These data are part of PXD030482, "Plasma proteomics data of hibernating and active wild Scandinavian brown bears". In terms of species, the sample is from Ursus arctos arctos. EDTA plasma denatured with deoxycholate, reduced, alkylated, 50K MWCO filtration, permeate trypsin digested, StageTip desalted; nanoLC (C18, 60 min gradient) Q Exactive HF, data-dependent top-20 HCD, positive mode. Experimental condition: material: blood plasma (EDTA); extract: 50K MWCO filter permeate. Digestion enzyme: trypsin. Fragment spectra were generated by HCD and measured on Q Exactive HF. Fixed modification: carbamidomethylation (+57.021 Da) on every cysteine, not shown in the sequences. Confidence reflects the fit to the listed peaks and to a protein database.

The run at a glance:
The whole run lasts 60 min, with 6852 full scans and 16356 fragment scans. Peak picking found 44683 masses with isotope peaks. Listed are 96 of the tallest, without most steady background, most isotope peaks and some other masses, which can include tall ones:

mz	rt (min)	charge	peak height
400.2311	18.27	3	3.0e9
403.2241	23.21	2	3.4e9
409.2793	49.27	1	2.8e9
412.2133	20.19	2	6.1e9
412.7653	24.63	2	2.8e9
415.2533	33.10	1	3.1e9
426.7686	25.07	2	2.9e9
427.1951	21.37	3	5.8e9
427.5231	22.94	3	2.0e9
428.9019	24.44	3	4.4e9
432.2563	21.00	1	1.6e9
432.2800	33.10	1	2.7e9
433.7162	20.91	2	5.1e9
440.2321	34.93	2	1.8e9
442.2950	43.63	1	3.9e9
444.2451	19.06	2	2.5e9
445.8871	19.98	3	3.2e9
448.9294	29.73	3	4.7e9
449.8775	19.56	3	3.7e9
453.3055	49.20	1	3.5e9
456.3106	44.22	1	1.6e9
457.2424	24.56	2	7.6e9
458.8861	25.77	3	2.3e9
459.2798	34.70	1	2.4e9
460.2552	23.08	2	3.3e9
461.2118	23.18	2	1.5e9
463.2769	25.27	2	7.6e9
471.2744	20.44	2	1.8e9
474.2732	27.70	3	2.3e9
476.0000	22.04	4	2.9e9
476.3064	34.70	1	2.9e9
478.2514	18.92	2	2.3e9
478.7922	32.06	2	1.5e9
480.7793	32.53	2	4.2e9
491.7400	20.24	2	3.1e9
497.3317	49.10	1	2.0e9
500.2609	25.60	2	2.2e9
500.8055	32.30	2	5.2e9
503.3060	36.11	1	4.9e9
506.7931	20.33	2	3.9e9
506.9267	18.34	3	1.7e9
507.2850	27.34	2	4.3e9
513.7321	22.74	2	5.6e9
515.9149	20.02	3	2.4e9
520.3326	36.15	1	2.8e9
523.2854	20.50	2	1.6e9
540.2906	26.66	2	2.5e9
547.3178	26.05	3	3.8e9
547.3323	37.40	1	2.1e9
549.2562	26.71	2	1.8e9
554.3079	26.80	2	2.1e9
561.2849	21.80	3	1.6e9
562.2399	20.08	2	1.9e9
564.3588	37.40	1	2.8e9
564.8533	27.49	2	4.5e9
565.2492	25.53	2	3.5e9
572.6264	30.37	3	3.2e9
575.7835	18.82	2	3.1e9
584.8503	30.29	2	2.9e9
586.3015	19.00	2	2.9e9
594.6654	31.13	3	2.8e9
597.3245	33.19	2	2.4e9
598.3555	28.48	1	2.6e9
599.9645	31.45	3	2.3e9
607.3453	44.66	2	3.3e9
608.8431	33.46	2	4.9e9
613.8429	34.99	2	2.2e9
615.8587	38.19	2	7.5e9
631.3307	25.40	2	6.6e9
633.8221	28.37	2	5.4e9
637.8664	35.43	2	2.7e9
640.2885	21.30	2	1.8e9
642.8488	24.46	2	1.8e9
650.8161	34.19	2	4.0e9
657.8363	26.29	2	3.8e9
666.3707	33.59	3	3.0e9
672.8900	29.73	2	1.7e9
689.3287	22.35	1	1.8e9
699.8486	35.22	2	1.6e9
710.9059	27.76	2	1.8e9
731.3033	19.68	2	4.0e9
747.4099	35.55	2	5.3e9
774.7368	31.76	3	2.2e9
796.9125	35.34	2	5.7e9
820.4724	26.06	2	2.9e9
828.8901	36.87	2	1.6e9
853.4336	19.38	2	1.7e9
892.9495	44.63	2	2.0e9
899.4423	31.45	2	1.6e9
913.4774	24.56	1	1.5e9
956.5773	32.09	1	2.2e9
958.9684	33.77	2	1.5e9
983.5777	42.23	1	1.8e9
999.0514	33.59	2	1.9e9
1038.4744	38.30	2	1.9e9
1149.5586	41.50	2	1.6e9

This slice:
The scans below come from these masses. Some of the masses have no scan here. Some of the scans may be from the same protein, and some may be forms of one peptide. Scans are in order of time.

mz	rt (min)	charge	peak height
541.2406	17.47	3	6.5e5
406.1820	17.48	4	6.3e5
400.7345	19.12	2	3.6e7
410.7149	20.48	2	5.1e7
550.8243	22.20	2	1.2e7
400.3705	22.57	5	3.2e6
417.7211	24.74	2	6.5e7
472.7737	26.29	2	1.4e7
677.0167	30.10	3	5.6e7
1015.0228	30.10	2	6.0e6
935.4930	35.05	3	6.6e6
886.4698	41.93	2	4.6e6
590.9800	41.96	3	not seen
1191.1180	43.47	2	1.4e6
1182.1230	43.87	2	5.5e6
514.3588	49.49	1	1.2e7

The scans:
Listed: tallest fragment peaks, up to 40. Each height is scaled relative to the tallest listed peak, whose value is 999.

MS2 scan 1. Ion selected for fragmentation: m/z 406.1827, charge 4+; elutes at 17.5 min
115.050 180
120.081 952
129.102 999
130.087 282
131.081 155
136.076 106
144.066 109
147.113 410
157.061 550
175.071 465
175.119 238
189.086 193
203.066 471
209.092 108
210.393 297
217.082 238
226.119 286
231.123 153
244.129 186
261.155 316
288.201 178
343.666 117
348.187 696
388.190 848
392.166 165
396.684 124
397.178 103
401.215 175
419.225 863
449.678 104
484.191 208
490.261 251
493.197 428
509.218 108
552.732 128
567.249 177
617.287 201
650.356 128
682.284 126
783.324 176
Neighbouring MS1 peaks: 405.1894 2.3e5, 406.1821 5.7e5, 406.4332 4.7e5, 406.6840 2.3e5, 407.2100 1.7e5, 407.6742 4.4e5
Suggested sequence: SDTN[Deamidated]GKHEDFAASNK, probability 0.90
From: Apolipoprotein B (APOB, A0A452SJS0, Ursus americanus)
Ion assignments:
115.050 180 ?
120.081 952 F immonium
129.102 999 y1-H2O
130.087 282 y1-NH3
131.081 155 y2++
136.076 106 ?
144.066 109 ?
147.113 410 y1
157.061 550 ?
175.071 465 a2
175.119 238 ?
189.086 193 int(DT-CO)
203.066 471 b2
209.092 108 ?
210.393 297 ?
217.082 238 int(DT)
226.119 286 ?
231.123 153 ?
244.129 186 y2-NH3
261.155 316 y2
288.201 178 ?
343.666 117 ?
348.187 696 y3
388.190 848 ?
392.166 165 ?
396.684 124 ?
397.178 103 ?
401.215 175 y4-H2O
419.225 863 y4
449.678 104 ?
484.191 208 b9-H2O++
490.261 251 y5
493.197 428 b9++
509.218 108 ?
552.732 128 ?
567.249 177 ?
617.287 201 ?
650.356 128 ?
682.284 126 ?
783.324 176 ?

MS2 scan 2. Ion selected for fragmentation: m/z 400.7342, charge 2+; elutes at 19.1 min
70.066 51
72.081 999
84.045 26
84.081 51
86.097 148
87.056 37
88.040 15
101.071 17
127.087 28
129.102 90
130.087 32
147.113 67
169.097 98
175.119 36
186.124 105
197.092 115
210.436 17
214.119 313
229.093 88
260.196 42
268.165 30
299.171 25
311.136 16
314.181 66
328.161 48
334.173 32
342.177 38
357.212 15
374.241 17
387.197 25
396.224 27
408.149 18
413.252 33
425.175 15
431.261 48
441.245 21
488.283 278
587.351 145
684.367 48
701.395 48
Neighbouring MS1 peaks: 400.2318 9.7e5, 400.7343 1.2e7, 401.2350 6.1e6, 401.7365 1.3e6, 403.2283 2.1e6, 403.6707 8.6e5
Suggested sequence: VNVGGNIK, probability 0.99
From: Apolipoprotein B (APOB, A0A452SJS0, Ursus americanus)
Ion assignments:
70.066 51 ?
72.081 999 V immonium
84.045 26 ?
84.081 51 K-NH3 immonium
86.097 148 L/I immonium
87.056 37 N immonium
88.040 15 ?
101.071 17 ?
127.087 28 ?
129.102 90 y1-H2O
130.087 32 y1-NH3
147.113 67 y1
169.097 98 ?
175.119 36 ?
186.124 105 a2
197.092 115 b2-NH3
210.436 17 ?
214.119 313 b2
229.093 88 int(GGN)
260.196 42 y2
268.165 30 ?
299.171 25 ?
311.136 16 ?
314.181 66 ?
328.161 48 int(NVGG)
334.173 32 ?
342.177 38 int(GGNI)
357.212 15 y3-NH3
374.241 17 y3
387.197 25 ?
396.224 27 ?
408.149 18 ?
413.252 33 y4-H2O
425.175 15 ?
431.261 48 y4
441.245 21 ?
488.283 278 y5
587.351 145 y6
684.367 48 y7-NH3
701.395 48 y7

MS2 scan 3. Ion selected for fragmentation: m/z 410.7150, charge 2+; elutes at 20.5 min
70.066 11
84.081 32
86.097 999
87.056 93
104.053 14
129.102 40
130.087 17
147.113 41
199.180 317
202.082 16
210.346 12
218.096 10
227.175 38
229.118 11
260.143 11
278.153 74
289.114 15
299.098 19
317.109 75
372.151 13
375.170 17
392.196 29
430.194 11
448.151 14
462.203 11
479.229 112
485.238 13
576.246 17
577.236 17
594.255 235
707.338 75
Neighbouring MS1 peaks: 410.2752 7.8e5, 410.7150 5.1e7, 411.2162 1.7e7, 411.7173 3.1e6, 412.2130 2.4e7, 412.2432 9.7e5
Suggested sequence: LLDSNMK, probability 0.99
From: Apolipoprotein B (APOB, A0A452SJS0, Ursus americanus)
Ion assignments:
70.066 11 ?
84.081 32 K-NH3 immonium
86.097 999 L/I immonium
87.056 93 N immonium
104.053 14 M immonium
129.102 40 y1-H2O
130.087 17 y1-NH3
147.113 41 y1
199.180 317 a2
202.082 16 int(SN)
210.346 12 ?
218.096 10 ?
227.175 38 b2
229.118 11 int(LD)
260.143 11 y2-H2O
278.153 74 y2
289.114 15 y5-NH3++
299.098 19 int(DSN-H2O)
317.109 75 int(DSN)
372.151 13 ?
375.170 17 y3-NH3
392.196 29 y3
430.194 11 int(LDSN)
448.151 14 int(DSNM)
462.203 11 y4-NH3
479.229 112 y4
485.238 13 ?
576.246 17 y5-H2O
577.236 17 ?
594.255 235 y5
707.338 75 y6

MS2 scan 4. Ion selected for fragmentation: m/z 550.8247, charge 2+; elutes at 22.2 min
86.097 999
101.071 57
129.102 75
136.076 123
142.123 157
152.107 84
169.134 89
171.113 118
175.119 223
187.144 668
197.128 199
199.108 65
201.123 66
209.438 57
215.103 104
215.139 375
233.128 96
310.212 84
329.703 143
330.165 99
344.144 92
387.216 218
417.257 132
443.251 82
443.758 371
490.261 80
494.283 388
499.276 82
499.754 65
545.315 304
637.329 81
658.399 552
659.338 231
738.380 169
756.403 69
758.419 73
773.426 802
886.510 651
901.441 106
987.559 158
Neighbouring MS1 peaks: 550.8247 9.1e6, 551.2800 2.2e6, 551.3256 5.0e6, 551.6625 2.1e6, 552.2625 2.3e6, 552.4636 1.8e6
Suggested sequence: LTLDLQNKR, probability 0.99
From: Apolipoprotein B (APOB, A0A452SJS0, Ursus americanus)
Ion assignments:
86.097 999 L/I immonium
101.071 57 Q immonium
129.102 75 ?
136.076 123 ?
142.123 157 ?
152.107 84 ?
169.134 89 ?
171.113 118 ?
175.119 223 y1
187.144 668 a2
197.128 199 b2-H2O
199.108 65 ?
201.123 66 ?
209.438 57 ?
215.103 104 ?
215.139 375 b2
233.128 96 ?
310.212 84 b3-H2O
329.703 143 y5++
330.165 99 int(TLD)
344.144 92 ?
387.216 218 y6++
417.257 132 y3
443.251 82 b4
443.758 371 y7++
490.261 80 ?
494.283 388 y8++
499.276 82 ?
499.754 65 ?
545.315 304 y4
637.329 81 ?
658.399 552 y5
659.338 231 ?
738.380 169 ?
756.403 69 y6-NH3
758.419 73 ?
773.426 802 y6
886.510 651 y7
901.441 106 ?
987.559 158 y8

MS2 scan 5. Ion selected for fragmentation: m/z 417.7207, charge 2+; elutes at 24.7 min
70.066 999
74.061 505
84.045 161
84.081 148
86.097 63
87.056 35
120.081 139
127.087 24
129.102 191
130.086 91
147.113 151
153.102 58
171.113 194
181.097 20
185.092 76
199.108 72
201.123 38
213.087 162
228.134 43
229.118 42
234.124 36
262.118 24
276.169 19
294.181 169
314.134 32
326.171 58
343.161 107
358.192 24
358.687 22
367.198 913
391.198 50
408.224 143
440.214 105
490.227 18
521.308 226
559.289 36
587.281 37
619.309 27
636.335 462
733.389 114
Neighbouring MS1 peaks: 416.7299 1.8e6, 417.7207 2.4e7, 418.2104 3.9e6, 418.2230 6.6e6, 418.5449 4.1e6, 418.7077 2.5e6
Suggested sequence: TPDLNFK, probability 0.99
From: Apolipoprotein B (APOB, A0A452SJS0, Ursus americanus)
Ion assignments:
70.066 999 P immonium
74.061 505 a1
84.045 161 ?
84.081 148 K-NH3 immonium
86.097 63 L/I immonium
87.056 35 N immonium
120.081 139 F immonium
127.087 24 ?
129.102 191 y1-H2O
130.086 91 y1-NH3
147.113 151 y1
153.102 58 ?
171.113 194 a2
181.097 20 b2-H2O
185.092 76 int(PD-CO)
199.108 72 b2
201.123 38 int(DL-CO)
213.087 162 int(PD)
228.134 43 int(LN)
229.118 42 int(DL)
234.124 36 int(NF-CO)
262.118 24 int(NF)
276.169 19 y2-H2O
294.181 169 y2
314.134 32 b3
326.171 58 int(PDL)
343.161 107 int(DLN)
358.192 24 y6-H2O++
358.687 22 y6-NH3++
367.198 913 y6++
391.198 50 y3-NH3
408.224 143 y3
440.214 105 int(PDLN)
490.227 18 int(DLNF)
521.308 226 y4
559.289 36 ?
587.281 37 int(PDLNF)
619.309 27 y5-NH3
636.335 462 y5
733.389 114 y6

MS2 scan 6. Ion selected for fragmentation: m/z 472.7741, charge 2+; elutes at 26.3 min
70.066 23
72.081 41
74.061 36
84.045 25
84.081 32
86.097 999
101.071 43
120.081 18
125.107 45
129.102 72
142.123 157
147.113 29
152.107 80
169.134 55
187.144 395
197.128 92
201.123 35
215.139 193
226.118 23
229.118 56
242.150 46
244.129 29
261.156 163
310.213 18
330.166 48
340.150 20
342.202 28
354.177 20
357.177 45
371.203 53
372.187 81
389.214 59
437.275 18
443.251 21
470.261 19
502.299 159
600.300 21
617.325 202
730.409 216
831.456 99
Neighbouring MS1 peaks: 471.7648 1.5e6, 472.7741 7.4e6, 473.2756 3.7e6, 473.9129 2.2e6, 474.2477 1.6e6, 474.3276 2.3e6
Relative to scan 4, the neutral mass is about 156.10 Da lighter. The peaks in common include that scan's b2 and b4. Shifted by that mass: scan 4's y3 to 261.156 (y2 here), y4 to 389.214 (y3 here), y5 to 502.299 (y4 here), y6 to 617.325 (y5 here), y7 to 730.409 (y6 here).
Suggested sequence: LTLDLQNK, probability 0.99
From: Apolipoprotein B (APOB, A0A452SJS0, Ursus americanus)
Ion assignments:
70.066 23 ?
72.081 41 ?
74.061 36 T immonium
84.045 25 Q-NH3 immonium
84.081 32 K-NH3 immonium
86.097 999 L/I immonium
101.071 43 Q immonium
120.081 18 ?
125.107 45 ?
129.102 72 y1-H2O
142.123 157 ?
147.113 29 y1
152.107 80 ?
169.134 55 ?
187.144 395 a2
197.128 92 b2-H2O
201.123 35 int(LD-CO)
215.139 193 b2
226.118 23 ?
229.118 56 int(LD)
242.150 46 int(LQ)
244.129 29 y2-NH3
261.156 163 y2
310.213 18 b3-H2O
330.166 48 int(TLD)
340.150 20 ?
342.202 28 int(LDL)
354.177 20 ?
357.177 45 int(DLQ)
371.203 53 y3-H2O
372.187 81 y3-NH3
389.214 59 y3
437.275 18 ?
443.251 21 b4
470.261 19 int(LDLQ)
502.299 159 y4
600.300 21 y5-NH3
617.325 202 y5
730.409 216 y6
831.456 99 y7

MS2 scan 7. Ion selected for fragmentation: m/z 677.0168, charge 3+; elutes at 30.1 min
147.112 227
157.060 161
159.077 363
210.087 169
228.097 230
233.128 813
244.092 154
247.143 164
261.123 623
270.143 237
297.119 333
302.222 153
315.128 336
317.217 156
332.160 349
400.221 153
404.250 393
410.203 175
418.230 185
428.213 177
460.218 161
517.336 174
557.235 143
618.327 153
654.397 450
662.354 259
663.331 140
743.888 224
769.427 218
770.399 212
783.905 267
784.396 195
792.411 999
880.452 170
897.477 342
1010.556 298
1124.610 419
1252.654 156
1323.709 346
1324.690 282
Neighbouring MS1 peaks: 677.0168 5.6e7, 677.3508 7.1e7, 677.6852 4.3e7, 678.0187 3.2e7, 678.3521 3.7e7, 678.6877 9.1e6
Suggested sequence: ASSSLPYAQNLQDHLSGLK, probability 0.99
From: Apolipoprotein B (APOB, A0A452SJS0, Ursus americanus)
Ion assignments:
147.112 227 y1
157.060 161 ?
159.077 363 b2
210.087 169 ?
228.097 230 b3-H2O
233.128 813 int(PY-CO)
244.092 154 int(QD)
247.143 164 ?
261.123 623 int(PY)
270.143 237 ?
297.119 333 ?
302.222 153 ?
315.128 336 b4-H2O
317.217 156 y3
332.160 349 int(PYA)
400.221 153 ?
404.250 393 y4
410.203 175 ?
418.230 185 ?
428.213 177 b5-H2O
460.218 161 int(PYAQ)
517.336 174 y5
557.235 143 ?
618.327 153 y11-NH3++
654.397 450 y6
662.354 259 y12++
663.331 140 ?
743.888 224 y13++
769.427 218 y7
770.399 212 ?
783.905 267 y14-NH3++
784.396 195 ?
792.411 999 y14++
880.452 170 y8-NH3
897.477 342 y8
1010.556 298 y9
1124.610 419 y10
1252.654 156 y11
1323.709 346 y12
1324.690 282 ?

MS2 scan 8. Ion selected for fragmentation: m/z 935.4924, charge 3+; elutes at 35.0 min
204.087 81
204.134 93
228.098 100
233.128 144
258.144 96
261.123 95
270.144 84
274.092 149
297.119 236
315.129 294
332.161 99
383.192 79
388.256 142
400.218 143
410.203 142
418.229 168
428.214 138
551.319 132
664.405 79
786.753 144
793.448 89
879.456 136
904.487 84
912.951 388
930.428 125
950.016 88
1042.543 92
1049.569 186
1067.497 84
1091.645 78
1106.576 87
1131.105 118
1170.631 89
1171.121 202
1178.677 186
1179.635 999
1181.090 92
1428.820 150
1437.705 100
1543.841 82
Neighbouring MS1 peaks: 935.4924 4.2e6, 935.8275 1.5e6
Suggested sequence: ASSSLPYAQNLQDHLSGLKELYLQK isolated at M+1, probability 0.99
From: Apolipoprotein B (APOB, A0A452SJS0, Ursus americanus)
Ion assignments:
204.087 81 ?
204.134 93 ?
228.098 100 b3-H2O
233.128 144 int(PY-CO)
258.144 96 y2-NH3
261.123 95 int(PY)
270.144 84 ?
274.092 149 ?
297.119 236 ?
315.129 294 b4-H2O
332.161 99 int(PYA)
383.192 79 ?
388.256 142 y3
400.218 143 ?
410.203 142 ?
418.229 168 ?
428.214 138 b5-H2O
551.319 132 y4
664.405 79 y5
786.753 144 ?
793.448 89 y6
879.456 136 ?
904.487 84 ?
912.951 388 ?
930.428 125 ?
950.016 88 y16++
1042.543 92 ?
1049.569 186 y18++
1067.497 84 ?
1091.645 78 y9
1106.576 87 ?
1131.105 118 y19++
1170.631 89 y20-H2O++
1171.121 202 y20-NH3++
1178.677 186 y10
1179.635 999 y20++
1181.090 92 ?
1428.820 150 y12
1437.705 100 ?
1543.841 82 y13

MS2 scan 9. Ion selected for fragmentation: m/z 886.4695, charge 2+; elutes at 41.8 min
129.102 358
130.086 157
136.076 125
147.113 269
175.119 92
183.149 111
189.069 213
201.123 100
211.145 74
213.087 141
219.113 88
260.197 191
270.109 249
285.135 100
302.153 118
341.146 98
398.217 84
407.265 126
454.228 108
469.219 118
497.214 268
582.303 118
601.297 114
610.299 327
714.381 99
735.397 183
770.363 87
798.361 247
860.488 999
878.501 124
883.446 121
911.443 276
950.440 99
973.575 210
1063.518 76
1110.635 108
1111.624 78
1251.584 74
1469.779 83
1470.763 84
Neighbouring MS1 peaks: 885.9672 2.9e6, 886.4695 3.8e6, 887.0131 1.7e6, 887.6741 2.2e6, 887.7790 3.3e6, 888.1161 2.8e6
Suggested sequence: MGLPDFHIPENLFLK isolated at M+1, probability 0.99
From: Apolipoprotein B (APOB, A0A452SJS0, Ursus americanus)
Ion assignments:
129.102 358 y1-H2O
130.086 157 y1-NH3
136.076 125 ?
147.113 269 y1
175.119 92 ?
183.149 111 int(LP-CO)
189.069 213 b2
201.123 100 ?
211.145 74 int(LP)
213.087 141 int(PD)
219.113 88 ?
260.197 191 y2
270.109 249 ?
285.135 100 int(FH)
302.153 118 b3
341.146 98 int(PEN)
398.217 84 int(FHI)
407.265 126 y3
454.228 108 int(IPEN)
469.219 118 ?
497.214 268 int(PDFH)
582.303 118 ?
601.297 114 int(PENLF)
610.299 327 int(PDFHI)
714.381 99 int(PENLFL)
735.397 183 y12++
770.363 87 a7
798.361 247 b7
860.488 999 y7
878.501 124 ?
883.446 121 a8
911.443 276 b8
950.440 99 ?
973.575 210 y8
1063.518 76 ?
1110.635 108 y9
1111.624 78 ?
1251.584 74 b11
1469.779 83 y12
1470.763 84 ?

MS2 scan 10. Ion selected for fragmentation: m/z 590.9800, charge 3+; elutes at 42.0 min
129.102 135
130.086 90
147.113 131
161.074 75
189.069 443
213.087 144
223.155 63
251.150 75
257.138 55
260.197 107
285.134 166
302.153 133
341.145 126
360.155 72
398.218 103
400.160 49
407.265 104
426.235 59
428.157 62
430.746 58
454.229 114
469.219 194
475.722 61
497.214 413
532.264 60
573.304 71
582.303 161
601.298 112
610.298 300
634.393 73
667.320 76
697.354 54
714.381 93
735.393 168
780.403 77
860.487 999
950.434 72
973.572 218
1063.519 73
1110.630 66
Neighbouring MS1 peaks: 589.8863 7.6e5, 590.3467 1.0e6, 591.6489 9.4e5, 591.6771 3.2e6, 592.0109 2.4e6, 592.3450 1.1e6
Suggested sequence: MGLPDFHIPENLFLK, probability 0.99
From: Apolipoprotein B (APOB, A0A452SJS0, Ursus americanus)
Ion assignments:
129.102 135 y1-H2O
130.086 90 y1-NH3
147.113 131 y1
161.074 75 a2
189.069 443 b2
213.087 144 int(PD)
223.155 63 int(HI-CO)
251.150 75 int(HI)
257.138 55 int(FH-CO)
260.197 107 y2
285.134 166 int(FH)
302.153 133 b3
341.145 126 int(PEN)
360.155 72 int(PDF)
398.218 103 int(FHI)
400.160 49 int(DFH)
407.265 104 y3
426.235 59 ?
428.157 62 ?
430.746 58 y7++
454.229 114 int(IPEN)
469.219 194 ?
475.722 61 ?
497.214 413 int(PDFH)
532.264 60 ?
573.304 71 ?
582.303 161 ?
601.298 112 int(PENLF)
610.298 300 int(PDFHI)
634.393 73 y5
667.320 76 ?
697.354 54 ?
714.381 93 int(PENLFL)
735.393 168 y12++
780.403 77 ?
860.487 999 y7
950.434 72 ?
973.572 218 y8
1063.519 73 ?
1110.630 66 y9

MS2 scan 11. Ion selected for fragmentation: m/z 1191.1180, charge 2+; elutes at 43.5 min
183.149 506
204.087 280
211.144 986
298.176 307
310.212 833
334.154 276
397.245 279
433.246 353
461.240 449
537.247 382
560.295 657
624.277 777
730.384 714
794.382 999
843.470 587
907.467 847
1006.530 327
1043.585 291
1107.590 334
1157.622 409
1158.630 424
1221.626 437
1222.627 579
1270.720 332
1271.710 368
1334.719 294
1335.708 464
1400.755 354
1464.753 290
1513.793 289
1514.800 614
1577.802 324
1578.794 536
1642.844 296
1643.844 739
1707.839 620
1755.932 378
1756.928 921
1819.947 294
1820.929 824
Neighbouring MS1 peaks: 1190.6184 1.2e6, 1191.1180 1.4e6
Suggested sequence: YSPLVLENELNTVLGLSGASM[Oxidation]R isolated at M+2, probability 0.85; or YSPLVLEN[Deamidated]ELNTVLGLSGASM[Oxidation]R isolated at M+1, probability 0.05; or YSPLVLENELN[Deamidated]TVLGLSGASM[Oxidation]R isolated at M+1, probability 0.05
Either deamidation, or the instrument picked a heavier isotope.
From: Apolipoprotein B (APOB, A0A452SJS0, Ursus americanus)
Ion assignments (first sequence):
183.149 506 ?
204.087 280 ?
211.144 986 ?
298.176 307 int(SPL)
310.212 833 int(PLV)
334.154 276 ?
397.245 279 int(SPLV)
433.246 353 a4
461.240 449 b4
537.247 382 y5
560.295 657 ?
624.277 777 y6
730.384 714 y8-CH4SO
794.382 999 y8
843.470 587 y9-CH4SO
907.467 847 y9
1006.530 327 y10
1043.585 291 y11-CH4SO
1107.590 334 y11
1157.622 409 y12-CH4SO
1158.630 424 y12-CH4SO isotope
1221.626 437 y12
1222.627 579 y12 isotope
1270.720 332 y13-CH4SO
1271.710 368 ?
1334.719 294 y13
1335.708 464 ?
1400.755 354 ?
1464.753 290 ?
1513.793 289 y15-CH4SO
1514.800 614 y15-CH4SO isotope
1577.802 324 y15
1578.794 536 y15 isotope
1642.844 296 b15
1643.844 739 b15 isotope
1707.839 620 ?
1755.932 378 b16
1756.928 921 b16 isotope
1819.947 294 y17
1820.929 824 ?

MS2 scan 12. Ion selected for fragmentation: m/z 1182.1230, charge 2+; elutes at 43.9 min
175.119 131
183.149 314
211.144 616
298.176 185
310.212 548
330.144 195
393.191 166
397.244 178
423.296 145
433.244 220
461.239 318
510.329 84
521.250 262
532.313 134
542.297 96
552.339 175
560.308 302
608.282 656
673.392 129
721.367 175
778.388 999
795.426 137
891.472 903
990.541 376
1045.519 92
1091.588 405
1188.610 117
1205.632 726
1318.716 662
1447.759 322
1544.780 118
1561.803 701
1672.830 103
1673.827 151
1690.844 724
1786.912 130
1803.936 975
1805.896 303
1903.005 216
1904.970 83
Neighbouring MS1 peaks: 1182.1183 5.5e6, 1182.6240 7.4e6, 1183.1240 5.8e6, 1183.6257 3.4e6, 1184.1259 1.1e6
Suggested sequence: YSPLVLENELNTVLGLSGASMR, probability 0.99
From: Apolipoprotein B (APOB, A0A452SJS0, Ursus americanus)
Ion assignments:
175.119 131 y1
183.149 314 int(PL-CO)
211.144 616 int(PL)
298.176 185 int(SPL)
310.212 548 int(PLV)
330.144 195 b3-H2O
393.191 166 y3
397.244 178 int(SPLV)
423.296 145 int(PLVL)
433.244 220 a4
461.239 318 b4
510.329 84 ?
521.250 262 y5
532.313 134 a5
542.297 96 b5-H2O
552.339 175 int(PLVLE)
560.308 302 b5
608.282 656 y6
673.392 129 b6
721.367 175 y7
778.388 999 y8
795.426 137 ?
891.472 903 y9
990.541 376 y10
1045.519 92 b9
1091.588 405 y11
1188.610 117 y12-NH3
1205.632 726 y12
1318.716 662 y13
1447.759 322 y14
1544.780 118 y15-NH3
1561.803 701 y15
1672.830 103 y16-H2O
1673.827 151 y16-NH3
1690.844 724 y16
1786.912 130 y17-NH3
1803.936 975 y17
1805.896 303 ?
1903.005 216 y18
1904.970 83 ?

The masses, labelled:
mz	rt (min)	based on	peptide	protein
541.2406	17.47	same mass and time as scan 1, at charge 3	SDTN[Deamidated]GKHEDFAASNK	APOB
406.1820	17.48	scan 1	SDTN[Deamidated]GKHEDFAASNK	APOB
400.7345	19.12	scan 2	VNVGGNIK	APOB
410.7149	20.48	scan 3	LLDSNMK	APOB
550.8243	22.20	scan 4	LTLDLQNKR	APOB
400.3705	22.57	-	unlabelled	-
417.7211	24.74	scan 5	TPDLNFK	APOB
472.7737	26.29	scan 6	LTLDLQNK	APOB
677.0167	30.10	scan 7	ASSSLPYAQNLQDHLSGLK	APOB
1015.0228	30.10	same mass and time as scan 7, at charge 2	ASSSLPYAQNLQDHLSGLK	APOB
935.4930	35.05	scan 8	ASSSLPYAQNLQDHLSGLKELYLQK isolated at M+1	APOB
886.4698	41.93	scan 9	MGLPDFHIPENLFLK isolated at M+1	APOB
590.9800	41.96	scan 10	MGLPDFHIPENLFLK	APOB
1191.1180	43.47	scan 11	YSPLVLENELNTVLGLSGASM[Oxidation]R isolated at M+2	APOB
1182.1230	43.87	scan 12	YSPLVLENELNTVLGLSGASMR	APOB
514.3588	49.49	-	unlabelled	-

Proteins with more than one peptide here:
- Scans 1, 2, 3, 4, 5, 6, 7, 8, 9, 10, 11 and 12: 10 peptides of Apolipoprotein B (APOB, A0A452SJS0, Ursus americanus). These scans cover residues 1081-1089, 1230-1269, 1307-1313, 1419-1425, 1561-1575, 1651-1672 and 1810-1817 of its 4436 residues.